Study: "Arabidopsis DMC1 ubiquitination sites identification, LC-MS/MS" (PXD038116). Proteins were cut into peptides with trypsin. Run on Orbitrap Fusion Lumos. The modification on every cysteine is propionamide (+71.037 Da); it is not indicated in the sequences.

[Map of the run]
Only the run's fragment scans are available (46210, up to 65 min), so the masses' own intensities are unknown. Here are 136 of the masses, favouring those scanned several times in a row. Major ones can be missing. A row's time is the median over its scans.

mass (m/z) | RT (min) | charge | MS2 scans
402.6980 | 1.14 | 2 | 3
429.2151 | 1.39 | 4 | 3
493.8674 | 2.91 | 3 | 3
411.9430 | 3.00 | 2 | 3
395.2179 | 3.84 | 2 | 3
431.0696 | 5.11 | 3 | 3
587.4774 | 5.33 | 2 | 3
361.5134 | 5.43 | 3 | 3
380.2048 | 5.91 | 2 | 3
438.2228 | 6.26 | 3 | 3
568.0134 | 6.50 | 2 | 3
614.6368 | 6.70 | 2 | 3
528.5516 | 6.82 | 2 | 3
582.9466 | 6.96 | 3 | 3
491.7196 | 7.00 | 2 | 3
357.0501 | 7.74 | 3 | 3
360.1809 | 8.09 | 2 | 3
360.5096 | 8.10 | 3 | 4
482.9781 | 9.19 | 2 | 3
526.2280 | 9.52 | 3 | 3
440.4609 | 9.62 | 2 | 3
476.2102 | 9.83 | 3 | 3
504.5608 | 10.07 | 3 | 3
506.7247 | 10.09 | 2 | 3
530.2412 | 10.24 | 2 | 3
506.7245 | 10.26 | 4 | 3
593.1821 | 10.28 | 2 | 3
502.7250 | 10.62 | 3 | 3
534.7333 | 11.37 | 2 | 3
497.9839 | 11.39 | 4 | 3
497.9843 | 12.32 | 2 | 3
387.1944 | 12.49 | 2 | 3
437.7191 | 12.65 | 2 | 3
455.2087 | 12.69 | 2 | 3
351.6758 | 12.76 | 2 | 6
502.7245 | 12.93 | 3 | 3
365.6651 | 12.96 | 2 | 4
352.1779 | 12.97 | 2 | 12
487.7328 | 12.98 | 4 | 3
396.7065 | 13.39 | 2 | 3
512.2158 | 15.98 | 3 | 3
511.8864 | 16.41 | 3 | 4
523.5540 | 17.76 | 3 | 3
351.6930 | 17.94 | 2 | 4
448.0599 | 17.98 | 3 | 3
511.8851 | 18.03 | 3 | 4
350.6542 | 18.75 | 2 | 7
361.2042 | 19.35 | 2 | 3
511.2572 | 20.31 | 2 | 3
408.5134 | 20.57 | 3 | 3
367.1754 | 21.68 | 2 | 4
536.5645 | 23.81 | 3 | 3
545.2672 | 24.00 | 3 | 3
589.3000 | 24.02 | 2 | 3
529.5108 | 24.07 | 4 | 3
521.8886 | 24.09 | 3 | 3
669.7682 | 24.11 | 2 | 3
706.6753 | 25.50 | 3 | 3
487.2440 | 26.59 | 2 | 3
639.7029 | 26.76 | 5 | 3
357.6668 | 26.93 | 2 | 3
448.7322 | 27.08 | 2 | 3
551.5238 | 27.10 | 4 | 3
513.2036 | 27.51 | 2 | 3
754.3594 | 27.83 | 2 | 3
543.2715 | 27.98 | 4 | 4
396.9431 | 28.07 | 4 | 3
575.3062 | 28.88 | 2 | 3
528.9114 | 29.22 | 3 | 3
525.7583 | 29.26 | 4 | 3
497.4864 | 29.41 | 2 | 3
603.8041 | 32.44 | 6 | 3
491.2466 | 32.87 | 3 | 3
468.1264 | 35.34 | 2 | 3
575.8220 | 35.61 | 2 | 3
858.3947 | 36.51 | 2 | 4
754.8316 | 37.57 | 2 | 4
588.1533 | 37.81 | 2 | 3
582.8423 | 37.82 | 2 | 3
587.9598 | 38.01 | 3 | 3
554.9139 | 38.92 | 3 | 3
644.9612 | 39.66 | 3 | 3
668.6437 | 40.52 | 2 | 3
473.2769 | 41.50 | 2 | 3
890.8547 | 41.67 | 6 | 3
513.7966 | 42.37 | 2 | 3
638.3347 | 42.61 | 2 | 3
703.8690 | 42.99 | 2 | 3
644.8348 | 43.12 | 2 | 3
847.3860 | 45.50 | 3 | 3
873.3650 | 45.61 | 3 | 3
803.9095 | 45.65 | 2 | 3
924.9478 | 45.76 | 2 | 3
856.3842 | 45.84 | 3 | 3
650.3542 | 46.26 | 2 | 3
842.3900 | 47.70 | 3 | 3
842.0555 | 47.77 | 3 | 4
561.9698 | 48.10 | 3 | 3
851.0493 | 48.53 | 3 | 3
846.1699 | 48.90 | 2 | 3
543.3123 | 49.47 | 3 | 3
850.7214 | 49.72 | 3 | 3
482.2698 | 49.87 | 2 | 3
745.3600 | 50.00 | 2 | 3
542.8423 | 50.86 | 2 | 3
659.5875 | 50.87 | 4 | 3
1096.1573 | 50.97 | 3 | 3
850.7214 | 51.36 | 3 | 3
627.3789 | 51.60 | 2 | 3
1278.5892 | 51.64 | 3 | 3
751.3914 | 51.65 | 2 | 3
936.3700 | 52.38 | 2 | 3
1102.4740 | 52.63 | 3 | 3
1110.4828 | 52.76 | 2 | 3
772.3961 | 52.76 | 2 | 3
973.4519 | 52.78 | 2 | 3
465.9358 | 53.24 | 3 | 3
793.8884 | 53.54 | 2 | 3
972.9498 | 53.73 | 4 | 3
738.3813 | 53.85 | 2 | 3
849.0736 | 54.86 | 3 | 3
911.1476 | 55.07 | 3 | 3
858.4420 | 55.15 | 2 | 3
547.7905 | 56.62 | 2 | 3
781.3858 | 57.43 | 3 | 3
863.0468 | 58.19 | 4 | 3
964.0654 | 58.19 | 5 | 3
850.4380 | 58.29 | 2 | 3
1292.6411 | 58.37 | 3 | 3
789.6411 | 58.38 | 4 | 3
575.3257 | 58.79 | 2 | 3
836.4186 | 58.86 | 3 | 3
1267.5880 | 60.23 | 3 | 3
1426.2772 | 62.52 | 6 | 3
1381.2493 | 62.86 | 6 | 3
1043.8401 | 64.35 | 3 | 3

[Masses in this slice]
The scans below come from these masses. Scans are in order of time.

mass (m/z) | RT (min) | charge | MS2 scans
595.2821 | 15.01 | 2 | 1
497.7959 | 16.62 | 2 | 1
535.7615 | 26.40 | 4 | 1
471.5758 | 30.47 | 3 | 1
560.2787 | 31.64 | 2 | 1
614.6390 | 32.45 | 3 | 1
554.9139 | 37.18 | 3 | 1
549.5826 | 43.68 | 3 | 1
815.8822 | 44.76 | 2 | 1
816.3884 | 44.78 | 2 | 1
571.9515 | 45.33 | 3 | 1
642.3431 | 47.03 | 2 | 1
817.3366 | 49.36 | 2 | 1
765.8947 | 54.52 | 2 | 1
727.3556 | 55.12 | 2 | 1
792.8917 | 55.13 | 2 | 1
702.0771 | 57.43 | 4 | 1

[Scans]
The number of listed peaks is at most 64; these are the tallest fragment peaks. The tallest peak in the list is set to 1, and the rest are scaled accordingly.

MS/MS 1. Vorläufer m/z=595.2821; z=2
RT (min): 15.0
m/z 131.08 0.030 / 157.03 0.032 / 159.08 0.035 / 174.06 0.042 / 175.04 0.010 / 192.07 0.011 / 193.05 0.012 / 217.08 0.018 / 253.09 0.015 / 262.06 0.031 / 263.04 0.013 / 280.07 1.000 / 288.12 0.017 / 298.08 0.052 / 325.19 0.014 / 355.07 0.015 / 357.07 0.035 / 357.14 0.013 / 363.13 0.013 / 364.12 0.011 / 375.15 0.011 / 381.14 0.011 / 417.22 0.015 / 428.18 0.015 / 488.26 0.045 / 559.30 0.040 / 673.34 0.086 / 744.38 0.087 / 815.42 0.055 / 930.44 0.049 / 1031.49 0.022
Interpreted peaks: 417.22 (y3 +QNR); 488.26 (y4 +A); 559.30 (y5 +A); 673.34 (y6 +N); 744.38 (y7 +A); 815.42 (y8 +A); 930.44 (y9 +D); 1031.49 (y10 +T); 159.08 (b2 +SA); 375.15 (b4 +TD); 357.14 (b4-18); 428.18 (b5-18); 131.08 (a2); 288.12 (int ATD)
Best hit: SATDAANAAQNR - 0.99

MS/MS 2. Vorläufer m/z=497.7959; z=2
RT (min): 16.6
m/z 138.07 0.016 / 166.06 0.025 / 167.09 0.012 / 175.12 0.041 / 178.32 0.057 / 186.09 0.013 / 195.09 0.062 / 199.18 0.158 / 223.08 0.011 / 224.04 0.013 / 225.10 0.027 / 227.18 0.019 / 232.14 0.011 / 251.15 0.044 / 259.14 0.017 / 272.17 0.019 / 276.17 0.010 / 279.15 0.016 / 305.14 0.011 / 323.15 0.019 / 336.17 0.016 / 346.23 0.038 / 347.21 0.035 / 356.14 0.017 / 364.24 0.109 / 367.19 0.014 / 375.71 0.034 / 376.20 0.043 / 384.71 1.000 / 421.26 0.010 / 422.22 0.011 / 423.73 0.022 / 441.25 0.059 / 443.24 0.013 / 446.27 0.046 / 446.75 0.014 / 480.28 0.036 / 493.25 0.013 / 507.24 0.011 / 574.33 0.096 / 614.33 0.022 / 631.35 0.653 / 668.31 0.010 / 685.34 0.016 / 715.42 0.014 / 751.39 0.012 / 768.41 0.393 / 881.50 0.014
Interpreted peaks: 175.12 (y1 +R); 276.17 (y2 +T); 347.21 (y3 +A); 446.27 (y4 +V); 574.33 (y5 +Q); 631.35 (y6 +G); 768.41 (y7 +H); 384.71 (y7^2); 881.50 (y8 +I); 441.25 (y8^2); 227.18 (b2 +LI); 364.24 (b3 +H); 421.26 (b4 +G); 259.14 (y2-17); 614.33 (y6-17); 751.39 (y7-17); 375.71 (y7-18^2); 376.20 (y7-17^2); 346.23 (b3-18); 199.18 (a2); 167.09 (int HG-28); 186.09 (int GQ); 195.09 (int HG); 251.15 (int IH); 323.15 (int HGQ); 422.22 (int HGQV)
Best hit: LIHGQVATR - 0.99

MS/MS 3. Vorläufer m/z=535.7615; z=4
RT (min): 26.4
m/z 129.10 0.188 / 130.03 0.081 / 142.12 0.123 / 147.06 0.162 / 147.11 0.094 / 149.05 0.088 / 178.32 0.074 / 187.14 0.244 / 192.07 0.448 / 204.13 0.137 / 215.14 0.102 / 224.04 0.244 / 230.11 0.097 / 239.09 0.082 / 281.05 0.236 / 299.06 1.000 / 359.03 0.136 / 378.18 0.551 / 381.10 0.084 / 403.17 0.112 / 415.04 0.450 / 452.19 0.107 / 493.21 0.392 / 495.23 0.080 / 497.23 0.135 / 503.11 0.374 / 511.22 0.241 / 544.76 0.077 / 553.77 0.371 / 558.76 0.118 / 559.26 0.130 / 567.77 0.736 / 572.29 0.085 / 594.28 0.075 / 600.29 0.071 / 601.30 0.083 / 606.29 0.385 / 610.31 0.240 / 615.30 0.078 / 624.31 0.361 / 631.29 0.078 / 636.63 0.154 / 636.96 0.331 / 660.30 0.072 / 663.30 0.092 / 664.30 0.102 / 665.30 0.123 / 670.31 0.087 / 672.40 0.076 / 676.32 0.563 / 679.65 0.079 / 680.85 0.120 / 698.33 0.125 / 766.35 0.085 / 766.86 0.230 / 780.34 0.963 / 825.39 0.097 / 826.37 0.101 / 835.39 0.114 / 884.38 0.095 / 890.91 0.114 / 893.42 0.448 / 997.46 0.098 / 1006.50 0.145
Interpreted peaks: 147.11 (y1 +K); 204.13 (y2 +G); 378.18 (y3 +C); 493.21 (y4 +D); 606.29 (y5 +L); 780.34 (y6 +C); 893.42 (y7 +I); 1006.50 (y8 +L); 572.29 (y9^2 +H); 698.33 (y11^2 +HD); 766.86 (y12^2 +H); 835.39 (y13^2 +H); 676.32 (y16^3 +TQQ); 215.14 (b2 +LT); 997.46 (b8); 567.77 (b9^2 +H); 624.31 (b10^2 +L); 680.85 (b11^2 +I); 129.10 (y1-18); 890.91 (y14-17^2); 558.76 (b9-18^2); 615.30 (b10-18^2); 187.14 (a2); 230.11 (int TQ); 403.17 (int CLD); 559.26 (b9-18^2 13C)
Best hit: LTQQHHHDHLICLDCGK - 0.99

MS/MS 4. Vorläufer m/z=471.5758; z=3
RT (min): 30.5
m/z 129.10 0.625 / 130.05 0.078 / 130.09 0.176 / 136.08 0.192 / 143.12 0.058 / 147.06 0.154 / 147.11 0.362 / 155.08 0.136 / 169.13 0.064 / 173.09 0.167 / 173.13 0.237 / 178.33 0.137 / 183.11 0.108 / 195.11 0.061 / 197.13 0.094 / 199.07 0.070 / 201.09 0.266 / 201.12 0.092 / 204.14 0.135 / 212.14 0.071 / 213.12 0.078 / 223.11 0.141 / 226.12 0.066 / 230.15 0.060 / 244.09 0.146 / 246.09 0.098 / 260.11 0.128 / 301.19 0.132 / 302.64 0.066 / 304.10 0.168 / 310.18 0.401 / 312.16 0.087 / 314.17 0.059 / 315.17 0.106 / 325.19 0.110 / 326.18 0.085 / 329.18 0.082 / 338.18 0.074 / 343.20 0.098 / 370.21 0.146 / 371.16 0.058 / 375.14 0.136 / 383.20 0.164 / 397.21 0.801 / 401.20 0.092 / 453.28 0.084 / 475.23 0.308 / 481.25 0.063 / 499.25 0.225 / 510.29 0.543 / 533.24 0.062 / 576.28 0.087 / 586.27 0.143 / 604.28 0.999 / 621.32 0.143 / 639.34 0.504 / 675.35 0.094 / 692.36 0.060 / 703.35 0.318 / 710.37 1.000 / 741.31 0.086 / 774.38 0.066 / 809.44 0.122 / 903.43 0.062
Interpreted peaks: 147.11 (y1 +K); 310.18 (y2 +Y); 397.21 (y3 +S); 510.29 (y4 +I); 639.34 (y5 +E); 710.37 (y6 +A); 809.44 (y7 +V); 230.15 (b2 +KT); 301.19 (b3 +A); 475.23 (b4 +C); 604.28 (b5 +E); 302.64 (b5^2); 703.35 (b6 +V); 774.38 (b7 +A); 903.43 (b8 +E); 129.10 (y1-18); 130.09 (y1-17); 621.32 (y5-18); 692.36 (y6-18); 212.14 (b2-18); 213.12 (b2-17); 586.27 (b5-18); 576.28 (a5); 675.35 (a6); 155.08 (int TA-18); 173.09 (int TA); 173.13 (int IS-28); 183.11 (int IS-18); 201.09 (int AE); 201.12 (int IS); 246.09 (int AC); 304.10 (int CE); 314.17 (int AEI); 375.14 (int ACE); 401.20 (int AEIS); 136.08 (imm Y)
Best hit: KTACEVAEISYK - 0.99

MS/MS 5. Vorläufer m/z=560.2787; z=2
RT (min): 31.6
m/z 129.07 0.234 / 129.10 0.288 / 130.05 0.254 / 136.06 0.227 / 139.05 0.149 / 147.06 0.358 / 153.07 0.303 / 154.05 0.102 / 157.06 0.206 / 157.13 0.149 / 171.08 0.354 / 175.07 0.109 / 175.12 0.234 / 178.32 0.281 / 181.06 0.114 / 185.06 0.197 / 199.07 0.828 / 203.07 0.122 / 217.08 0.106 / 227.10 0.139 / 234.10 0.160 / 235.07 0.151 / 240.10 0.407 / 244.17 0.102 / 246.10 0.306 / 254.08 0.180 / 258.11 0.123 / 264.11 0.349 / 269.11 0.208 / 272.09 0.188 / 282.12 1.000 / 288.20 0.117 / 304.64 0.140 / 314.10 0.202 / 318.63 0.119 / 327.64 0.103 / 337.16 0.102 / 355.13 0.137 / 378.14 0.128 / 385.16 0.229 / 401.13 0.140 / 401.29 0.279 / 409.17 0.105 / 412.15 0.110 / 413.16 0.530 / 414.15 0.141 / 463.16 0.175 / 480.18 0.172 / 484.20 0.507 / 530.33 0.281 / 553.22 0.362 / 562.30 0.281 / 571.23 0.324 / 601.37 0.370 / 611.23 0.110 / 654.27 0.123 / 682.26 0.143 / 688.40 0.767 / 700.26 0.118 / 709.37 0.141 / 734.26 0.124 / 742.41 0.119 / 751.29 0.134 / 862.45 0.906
Interpreted peaks: 175.12 (y1 +R); 288.20 (y2 +L); 401.29 (y3 +L); 530.33 (y4 +E); 601.37 (y5 +A); 688.40 (y6 +S); 862.45 (y7 +C); 258.11 (b2 +EQ); 240.10 (b2-18)
Best hit: EQCSAELLR - 0.99

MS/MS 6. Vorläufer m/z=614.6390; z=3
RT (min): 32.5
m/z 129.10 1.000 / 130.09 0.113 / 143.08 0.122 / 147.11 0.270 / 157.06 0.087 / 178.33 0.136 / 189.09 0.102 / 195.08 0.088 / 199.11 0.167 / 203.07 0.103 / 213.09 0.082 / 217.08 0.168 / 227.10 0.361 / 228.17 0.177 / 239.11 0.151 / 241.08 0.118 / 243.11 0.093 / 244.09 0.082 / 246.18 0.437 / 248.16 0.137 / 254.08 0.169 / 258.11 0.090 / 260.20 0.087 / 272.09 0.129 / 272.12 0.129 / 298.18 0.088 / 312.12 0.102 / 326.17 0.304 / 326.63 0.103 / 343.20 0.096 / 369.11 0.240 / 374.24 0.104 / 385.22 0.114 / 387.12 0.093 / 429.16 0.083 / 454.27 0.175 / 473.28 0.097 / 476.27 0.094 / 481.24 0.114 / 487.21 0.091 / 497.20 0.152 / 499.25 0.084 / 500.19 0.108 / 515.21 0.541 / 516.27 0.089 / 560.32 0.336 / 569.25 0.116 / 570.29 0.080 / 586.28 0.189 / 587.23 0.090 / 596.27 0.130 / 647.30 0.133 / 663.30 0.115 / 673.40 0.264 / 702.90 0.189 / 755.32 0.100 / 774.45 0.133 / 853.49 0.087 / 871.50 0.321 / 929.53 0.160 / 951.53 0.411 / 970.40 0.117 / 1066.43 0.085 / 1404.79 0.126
Interpreted peaks: 473.28 (y4); 560.32 (y5 +S); 673.40 (y6 +L); 774.45 (y7 +T); 871.50 (y8 +P); 143.08 (b2 +AA); 258.11 (b3 +D); 755.32 (b7); 970.40 (b9 +SQ); 853.49 (y8-18)
Best hit: AADSCHVSQPTLSGQIR via the M+1 peak - 0.99

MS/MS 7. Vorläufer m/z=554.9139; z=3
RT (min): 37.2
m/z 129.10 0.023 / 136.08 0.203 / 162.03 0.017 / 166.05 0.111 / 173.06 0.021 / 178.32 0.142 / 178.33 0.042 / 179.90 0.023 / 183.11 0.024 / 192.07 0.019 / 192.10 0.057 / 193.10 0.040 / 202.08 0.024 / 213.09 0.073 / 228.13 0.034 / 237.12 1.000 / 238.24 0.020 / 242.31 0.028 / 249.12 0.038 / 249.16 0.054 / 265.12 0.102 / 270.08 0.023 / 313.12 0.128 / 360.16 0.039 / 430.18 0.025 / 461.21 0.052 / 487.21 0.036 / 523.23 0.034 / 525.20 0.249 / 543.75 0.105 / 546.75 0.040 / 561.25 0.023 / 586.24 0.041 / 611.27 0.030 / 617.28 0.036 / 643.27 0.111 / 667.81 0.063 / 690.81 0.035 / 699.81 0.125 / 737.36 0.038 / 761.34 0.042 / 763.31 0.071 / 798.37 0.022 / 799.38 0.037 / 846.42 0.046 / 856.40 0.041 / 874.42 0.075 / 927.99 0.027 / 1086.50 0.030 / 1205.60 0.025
Interpreted peaks: 166.05 (y1 +M[Oxidation]); 313.12 (y2 +F); 525.20 (y4 +PD); 763.31 (y6 +TH); 586.24 (y10^2); 643.27 (y11^2 +N); 699.81 (y12^2 +L); 265.12 (b2 +TY); 249.12 (y2-64); 461.21 (y4-64); 611.27 (y11-64^2); 667.81 (y12-64^2); 690.81 (y12-18^2); 237.12 (a2); 173.06 (int GD); 213.09 (int PD); 228.13 (int LN); 360.16 (int PDF); 136.08 (imm Y)
Best hit: TYLNGDHVTHPDFM[Oxidation] - 0.99

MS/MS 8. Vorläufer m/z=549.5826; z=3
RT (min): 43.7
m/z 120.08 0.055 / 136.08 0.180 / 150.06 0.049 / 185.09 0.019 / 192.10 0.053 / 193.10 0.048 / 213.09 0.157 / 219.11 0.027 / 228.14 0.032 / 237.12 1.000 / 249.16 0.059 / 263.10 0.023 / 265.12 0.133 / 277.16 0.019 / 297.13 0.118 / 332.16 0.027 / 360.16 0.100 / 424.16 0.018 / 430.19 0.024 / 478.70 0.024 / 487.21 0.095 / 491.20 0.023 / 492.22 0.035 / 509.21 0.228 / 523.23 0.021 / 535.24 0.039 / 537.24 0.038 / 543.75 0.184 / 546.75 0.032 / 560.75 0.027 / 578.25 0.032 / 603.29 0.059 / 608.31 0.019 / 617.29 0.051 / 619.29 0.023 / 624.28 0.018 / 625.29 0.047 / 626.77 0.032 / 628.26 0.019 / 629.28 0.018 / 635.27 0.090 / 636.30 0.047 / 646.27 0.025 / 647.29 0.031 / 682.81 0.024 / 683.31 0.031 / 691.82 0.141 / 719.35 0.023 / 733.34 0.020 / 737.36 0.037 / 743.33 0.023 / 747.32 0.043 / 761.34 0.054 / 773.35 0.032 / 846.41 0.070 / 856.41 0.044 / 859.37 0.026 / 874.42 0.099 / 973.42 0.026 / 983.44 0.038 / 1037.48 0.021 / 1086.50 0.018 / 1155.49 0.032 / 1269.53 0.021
Compared with scan 7, this peptide measures about 15.99 Da lighter. Recurring here: that scan's b2. Shifted by that mass, divided by the ion's charge: scan 7's y1 to 150.06, y2 to 297.13, y4 to 509.21, y6 to 747.32, y10^2 to 578.25.
Interpreted peaks: 150.06 (y1 +M); 297.13 (y2 +F); 509.21 (y4 +PD); 646.27 (y5 +H); 747.32 (y6 +T); 983.44 (y8 +HV); 492.22 (y8^2); 1155.49 (y10 +GD); 578.25 (y10^2); 1269.53 (y11 +N); 635.27 (y11^2); 691.82 (y12^2 +L); 773.35 (y13^2 +Y); 265.12 (b2 +TY); 491.20 (y4-18); 628.26 (y5-18); 682.81 (y12-18^2); 683.31 (y12-17^2); 237.12 (a2); 185.09 (int PD-28); 213.09 (int PD); 228.14 (int LN); 249.16 (int YL-28); 263.10 (int DF); 277.16 (int YL); 360.16 (int PDF); 424.16 (int NGDH); 120.08 (imm F); 136.08 (imm Y)
Best hit: TYLNGDHVTHPDFM - 0.99

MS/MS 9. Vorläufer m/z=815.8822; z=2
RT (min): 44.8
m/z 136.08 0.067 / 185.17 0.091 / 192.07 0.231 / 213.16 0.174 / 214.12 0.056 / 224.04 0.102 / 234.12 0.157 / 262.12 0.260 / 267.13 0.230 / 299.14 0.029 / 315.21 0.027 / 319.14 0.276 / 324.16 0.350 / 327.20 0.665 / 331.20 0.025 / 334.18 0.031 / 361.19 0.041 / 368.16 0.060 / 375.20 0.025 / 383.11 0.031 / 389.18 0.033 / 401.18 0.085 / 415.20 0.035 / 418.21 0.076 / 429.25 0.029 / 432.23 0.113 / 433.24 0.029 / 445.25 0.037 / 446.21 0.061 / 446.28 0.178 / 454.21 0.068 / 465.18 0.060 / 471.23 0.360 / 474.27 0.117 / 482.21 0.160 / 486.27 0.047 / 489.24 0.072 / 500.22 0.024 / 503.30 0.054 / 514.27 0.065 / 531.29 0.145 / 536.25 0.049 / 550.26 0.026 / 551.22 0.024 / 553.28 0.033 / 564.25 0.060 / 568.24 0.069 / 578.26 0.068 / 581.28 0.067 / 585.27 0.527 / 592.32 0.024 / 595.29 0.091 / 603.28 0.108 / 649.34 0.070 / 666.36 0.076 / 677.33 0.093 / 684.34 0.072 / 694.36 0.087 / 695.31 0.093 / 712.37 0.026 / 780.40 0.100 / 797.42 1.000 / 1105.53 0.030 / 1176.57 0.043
Interpreted peaks: 578.26 (y4); 1105.53 (y9); 1176.57 (y10 +A); 299.14 (a2); 136.08 (imm Y)
Best hit: YYQAADDILQTCR - 0.90

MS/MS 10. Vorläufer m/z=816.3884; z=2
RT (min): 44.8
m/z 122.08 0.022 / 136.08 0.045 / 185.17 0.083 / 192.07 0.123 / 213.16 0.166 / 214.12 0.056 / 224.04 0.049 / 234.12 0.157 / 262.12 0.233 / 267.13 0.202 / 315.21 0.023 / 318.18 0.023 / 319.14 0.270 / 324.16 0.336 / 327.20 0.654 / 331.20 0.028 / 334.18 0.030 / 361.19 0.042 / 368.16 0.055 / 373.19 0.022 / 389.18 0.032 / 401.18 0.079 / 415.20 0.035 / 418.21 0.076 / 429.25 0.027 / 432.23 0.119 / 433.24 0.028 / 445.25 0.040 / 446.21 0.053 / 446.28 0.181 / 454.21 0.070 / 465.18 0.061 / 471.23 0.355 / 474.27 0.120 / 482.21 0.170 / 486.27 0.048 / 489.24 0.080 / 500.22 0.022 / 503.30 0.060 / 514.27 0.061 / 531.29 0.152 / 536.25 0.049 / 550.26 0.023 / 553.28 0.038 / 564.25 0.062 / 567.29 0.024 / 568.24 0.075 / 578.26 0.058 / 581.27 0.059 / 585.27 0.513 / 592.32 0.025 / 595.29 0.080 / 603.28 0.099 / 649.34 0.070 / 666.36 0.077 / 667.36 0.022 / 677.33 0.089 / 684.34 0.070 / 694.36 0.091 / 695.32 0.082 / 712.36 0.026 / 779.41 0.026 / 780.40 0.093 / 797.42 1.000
Interpreted peaks: 578.26 (y4); 553.28 (y9^2); 136.08 (imm Y)
Best hit: YYQAADDILQTCR via the M+1 peak - 0.30; IYRPDDYGYGAWR - 0.25; another sequence or form - 0.45
More than one peptide fits the precursor and some of the fragments.

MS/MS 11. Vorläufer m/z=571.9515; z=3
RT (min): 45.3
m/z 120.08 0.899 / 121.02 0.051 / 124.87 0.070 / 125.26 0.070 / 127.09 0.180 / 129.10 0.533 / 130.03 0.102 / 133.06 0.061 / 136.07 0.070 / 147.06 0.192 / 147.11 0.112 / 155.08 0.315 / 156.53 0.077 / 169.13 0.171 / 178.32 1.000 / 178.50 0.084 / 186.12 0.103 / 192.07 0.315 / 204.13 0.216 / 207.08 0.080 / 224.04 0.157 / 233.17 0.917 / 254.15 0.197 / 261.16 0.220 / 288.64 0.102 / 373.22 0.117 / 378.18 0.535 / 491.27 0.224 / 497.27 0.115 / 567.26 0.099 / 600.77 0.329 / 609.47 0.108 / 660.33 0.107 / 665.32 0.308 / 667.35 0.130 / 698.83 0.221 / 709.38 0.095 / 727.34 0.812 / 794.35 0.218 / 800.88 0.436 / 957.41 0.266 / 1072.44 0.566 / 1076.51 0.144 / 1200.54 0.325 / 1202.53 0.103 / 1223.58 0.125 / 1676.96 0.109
Interpreted peaks: 147.11 (y1 +K); 204.13 (y2 +G); 378.18 (y3 +C); 491.27 (y4 +L); 665.32 (y5 +C); 794.35 (y6 +E); 957.41 (y7 +Y); 1072.44 (y8 +D); 1200.54 (y9 +K); 600.77 (y9^2); 698.83 (y11^2 +PV); 727.34 (y12^2 +G); 800.88 (y13^2 +F); 261.16 (b2 +IF); 1223.58 (b10); 129.10 (y1-18); 186.12 (y2-18); 233.17 (a2); 127.09 (int GP-28); 155.08 (int GP); 254.15 (int GPV); 120.08 (imm F); 136.07 (imm Y)
Best hit: IFGPVKDYECLCGK - 0.99

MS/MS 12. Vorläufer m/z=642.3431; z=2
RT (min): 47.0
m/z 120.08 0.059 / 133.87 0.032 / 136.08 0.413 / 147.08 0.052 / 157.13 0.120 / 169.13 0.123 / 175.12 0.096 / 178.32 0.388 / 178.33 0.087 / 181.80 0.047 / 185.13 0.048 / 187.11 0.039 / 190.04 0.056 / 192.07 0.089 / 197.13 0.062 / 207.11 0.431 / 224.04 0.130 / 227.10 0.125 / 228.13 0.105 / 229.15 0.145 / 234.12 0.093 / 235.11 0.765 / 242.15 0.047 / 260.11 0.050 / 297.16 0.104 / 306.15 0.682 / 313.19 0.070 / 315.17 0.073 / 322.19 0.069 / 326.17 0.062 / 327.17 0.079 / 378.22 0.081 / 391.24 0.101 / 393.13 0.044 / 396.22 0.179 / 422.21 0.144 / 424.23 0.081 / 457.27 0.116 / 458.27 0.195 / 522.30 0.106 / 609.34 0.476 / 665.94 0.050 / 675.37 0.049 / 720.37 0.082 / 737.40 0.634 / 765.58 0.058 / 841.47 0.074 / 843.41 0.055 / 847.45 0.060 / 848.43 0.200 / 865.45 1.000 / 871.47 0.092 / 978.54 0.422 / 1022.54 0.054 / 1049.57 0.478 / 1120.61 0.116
Interpreted peaks: 175.12 (y1 +R); 322.19 (y2 +F); 522.30 (y4 +SL); 609.34 (y5 +S); 737.40 (y6 +Q); 865.45 (y7 +Q); 978.54 (y8 +L); 1049.57 (y9 +A); 1120.61 (y10 +A); 235.11 (b2 +YA); 306.15 (b3 +A); 720.37 (y6-17); 847.45 (y7-18); 848.43 (y7-17); 424.23 (y7-18^2); 207.11 (a2); 157.13 (int AL-28); 185.13 (int AL); 242.15 (int LQ); 313.19 (int ALQ); 120.08 (imm F); 136.08 (imm Y)
Best hit: YAALQQSSLFR - 0.99

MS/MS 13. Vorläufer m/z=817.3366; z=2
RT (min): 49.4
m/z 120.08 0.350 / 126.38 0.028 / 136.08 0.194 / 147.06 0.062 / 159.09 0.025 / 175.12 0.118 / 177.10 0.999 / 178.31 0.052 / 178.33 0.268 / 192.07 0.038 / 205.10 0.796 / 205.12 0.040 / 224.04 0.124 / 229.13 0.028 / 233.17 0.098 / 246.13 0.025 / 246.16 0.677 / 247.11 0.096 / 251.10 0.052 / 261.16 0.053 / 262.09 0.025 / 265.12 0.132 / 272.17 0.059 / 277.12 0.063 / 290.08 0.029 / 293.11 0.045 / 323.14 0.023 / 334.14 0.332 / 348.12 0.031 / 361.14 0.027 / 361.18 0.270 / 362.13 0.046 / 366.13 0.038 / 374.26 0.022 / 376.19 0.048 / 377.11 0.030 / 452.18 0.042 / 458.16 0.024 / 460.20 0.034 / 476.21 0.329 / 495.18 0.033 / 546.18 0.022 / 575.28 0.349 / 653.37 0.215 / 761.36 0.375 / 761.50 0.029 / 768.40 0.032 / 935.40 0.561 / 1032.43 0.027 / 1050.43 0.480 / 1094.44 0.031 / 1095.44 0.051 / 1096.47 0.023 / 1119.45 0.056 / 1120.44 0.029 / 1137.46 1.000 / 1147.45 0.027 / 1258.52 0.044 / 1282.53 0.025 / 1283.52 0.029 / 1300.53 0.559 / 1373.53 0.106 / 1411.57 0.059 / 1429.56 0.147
Interpreted peaks: 175.12 (y1 +R); 246.16 (y2 +A); 361.18 (y3 +D); 476.21 (y4 +D); 575.28 (y5 +V); 761.36 (y6 +W); 935.40 (y7 +C); 1050.43 (y8 +D); 1137.46 (y9 +S); 1300.53 (y10 +Y); 1429.56 (y11 +E); 205.10 (b2 +GF); 334.14 (b3 +E); 229.13 (y2-17); 1032.43 (y8-18); 1119.45 (y9-18); 1120.44 (y9-17); 1282.53 (y10-18); 1411.57 (y11-18); 177.10 (a2); 251.10 (int YS); 262.09 (int DC-28); 265.12 (int EY-28); 277.12 (int FE); 290.08 (int DC); 293.11 (int EY); 348.12 (int YSD-18); 361.14 (int CW); 366.13 (int YSD); 377.11 (int SDC); 460.20 (int CWV); 495.18 (int EYSD); 120.08 (imm F); 136.08 (imm Y); 159.09 (imm W); 1283.52 (y10-18 13C)
Best hit: GFEYSDCWVDDAR - 0.99

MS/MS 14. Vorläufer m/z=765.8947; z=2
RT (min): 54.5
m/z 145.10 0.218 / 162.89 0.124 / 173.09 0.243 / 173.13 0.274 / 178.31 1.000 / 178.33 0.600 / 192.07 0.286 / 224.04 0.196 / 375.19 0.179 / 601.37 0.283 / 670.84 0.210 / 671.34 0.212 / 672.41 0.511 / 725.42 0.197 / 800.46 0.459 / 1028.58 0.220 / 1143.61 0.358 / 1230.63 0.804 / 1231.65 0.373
Interpreted peaks: 375.19 (y3 +AER); 601.37 (y5 +LL); 672.41 (y6 +A); 800.46 (y7 +Q); 1028.58 (y9 +DL); 1143.61 (y10 +D); 1230.63 (y11 +S); 173.09 (b2 +TA); 670.84 (y12-18^2); 671.34 (y12-17^2); 145.10 (a2)
Best hit: TAQSDDLQALLAER - 0.99

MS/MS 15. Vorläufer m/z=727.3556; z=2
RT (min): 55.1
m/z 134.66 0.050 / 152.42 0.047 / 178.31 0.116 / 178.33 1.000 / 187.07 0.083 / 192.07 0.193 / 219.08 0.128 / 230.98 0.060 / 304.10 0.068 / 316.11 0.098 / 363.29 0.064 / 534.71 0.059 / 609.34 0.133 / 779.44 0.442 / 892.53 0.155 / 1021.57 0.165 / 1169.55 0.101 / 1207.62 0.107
Interpreted peaks: 609.34 (y5); 779.44 (y7 +GL); 892.53 (y8 +I); 1021.57 (y9 +E); 1207.62 (y11 +GE); 304.10 (b3 +DMG); 219.08 (a2); 316.11 (int GEE)
Best hit: DMGEEIGLATVYR - 0.99

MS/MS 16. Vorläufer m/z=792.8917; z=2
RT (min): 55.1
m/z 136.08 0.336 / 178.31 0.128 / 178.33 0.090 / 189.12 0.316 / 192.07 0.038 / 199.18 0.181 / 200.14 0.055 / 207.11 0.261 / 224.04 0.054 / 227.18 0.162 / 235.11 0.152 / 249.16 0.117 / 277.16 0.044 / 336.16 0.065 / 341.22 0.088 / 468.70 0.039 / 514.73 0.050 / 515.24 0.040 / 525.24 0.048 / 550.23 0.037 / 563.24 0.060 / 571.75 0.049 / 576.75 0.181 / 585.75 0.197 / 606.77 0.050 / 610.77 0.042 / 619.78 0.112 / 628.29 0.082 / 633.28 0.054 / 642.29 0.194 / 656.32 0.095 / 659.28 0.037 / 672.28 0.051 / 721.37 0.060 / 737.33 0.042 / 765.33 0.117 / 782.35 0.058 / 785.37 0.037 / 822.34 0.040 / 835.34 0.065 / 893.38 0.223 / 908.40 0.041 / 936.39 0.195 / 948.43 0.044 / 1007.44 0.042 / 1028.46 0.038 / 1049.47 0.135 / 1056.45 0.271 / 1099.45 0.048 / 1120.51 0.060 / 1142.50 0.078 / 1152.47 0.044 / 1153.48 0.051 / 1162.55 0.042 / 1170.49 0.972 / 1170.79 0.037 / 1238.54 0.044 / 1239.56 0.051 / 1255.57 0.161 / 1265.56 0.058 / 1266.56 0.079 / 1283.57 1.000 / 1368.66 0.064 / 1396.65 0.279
Interpreted peaks: 189.12 (y2 +LG); 235.11 (b2 +AY); 336.16 (b3 +T); 765.33 (b6 +YEH); 893.38 (b7 +Q); 1056.45 (b8 +Y); 1170.49 (b9 +N); 585.75 (b9^2); 1283.57 (b10 +L); 642.29 (b10^2); 1396.65 (b11 +L); 1152.47 (b9-18); 576.75 (b9-18^2); 1265.56 (b10-18); 1266.56 (b10-17); 633.28 (b10-18^2); 207.11 (a2); 737.33 (a6); 1142.50 (a9); 1255.57 (a10); 1368.66 (a11); 199.18 (int LL-28); 227.18 (int LL); 341.22 (int NLL); 136.08 (imm Y); 1153.48 (b9-18 13C)
Best hit: AYTYEHQYNLLLG - 0.99

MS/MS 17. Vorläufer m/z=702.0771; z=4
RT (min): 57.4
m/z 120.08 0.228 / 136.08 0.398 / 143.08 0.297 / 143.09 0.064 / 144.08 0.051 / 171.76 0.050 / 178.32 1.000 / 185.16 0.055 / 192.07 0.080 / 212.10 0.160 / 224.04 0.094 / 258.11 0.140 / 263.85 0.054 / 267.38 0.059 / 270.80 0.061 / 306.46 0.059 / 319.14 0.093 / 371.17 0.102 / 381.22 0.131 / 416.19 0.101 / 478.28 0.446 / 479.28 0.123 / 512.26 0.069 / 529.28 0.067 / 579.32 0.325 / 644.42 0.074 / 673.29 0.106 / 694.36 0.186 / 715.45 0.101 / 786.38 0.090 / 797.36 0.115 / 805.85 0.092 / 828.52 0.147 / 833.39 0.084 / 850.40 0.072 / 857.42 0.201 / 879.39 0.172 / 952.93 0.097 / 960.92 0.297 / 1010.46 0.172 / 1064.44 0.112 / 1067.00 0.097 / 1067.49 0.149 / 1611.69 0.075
Interpreted peaks: 381.22 (y3 +PHK); 478.28 (y4 +P); 579.32 (y5 +T); 694.36 (y6 +D); 857.42 (y7 +Y); 805.85 (y14^2); 879.39 (y15^2 +F); 960.92 (y16^2 +Y); 1010.46 (y17^2 +V); 1067.00 (y18^2 +L); 143.08 (b2 +AA); 258.11 (b3 +D); 673.29 (b7); 786.38 (b8 +L); 1067.49 (y9-18); 797.36 (y14-17^2); 212.10 (int PN); 319.14 (int NGF); 416.19 (int PNGF); 529.28 (int PNGFL); 120.08 (imm F); 136.08 (imm Y)
Best hit: AADPNGFLVYFSDHGEEVYDTPPHK - 0.99

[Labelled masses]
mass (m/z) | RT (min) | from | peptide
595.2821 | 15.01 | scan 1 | SATDAANAAQNR
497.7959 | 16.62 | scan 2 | LIHGQVATR
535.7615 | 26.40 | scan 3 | LTQQHHHDHLICLDCGK
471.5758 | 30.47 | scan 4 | KTACEVAEISYK
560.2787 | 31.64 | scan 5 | EQCSAELLR
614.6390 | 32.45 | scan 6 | AADSCHVSQPTLSGQIR via the M+1 peak
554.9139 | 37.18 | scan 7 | TYLNGDHVTHPDFM[Oxidation]
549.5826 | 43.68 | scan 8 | TYLNGDHVTHPDFM
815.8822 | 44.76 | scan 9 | YYQAADDILQTCR
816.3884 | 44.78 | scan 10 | YYQAADDILQTCR via the M+1 peak (only a guess)
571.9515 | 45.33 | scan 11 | IFGPVKDYECLCGK
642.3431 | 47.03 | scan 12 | YAALQQSSLFR
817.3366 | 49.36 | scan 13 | GFEYSDCWVDDAR
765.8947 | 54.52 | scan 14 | TAQSDDLQALLAER
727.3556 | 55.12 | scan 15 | DMGEEIGLATVYR
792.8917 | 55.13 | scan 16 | AYTYEHQYNLLLG
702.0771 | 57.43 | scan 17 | AADPNGFLVYFSDHGEEVYDTPPHK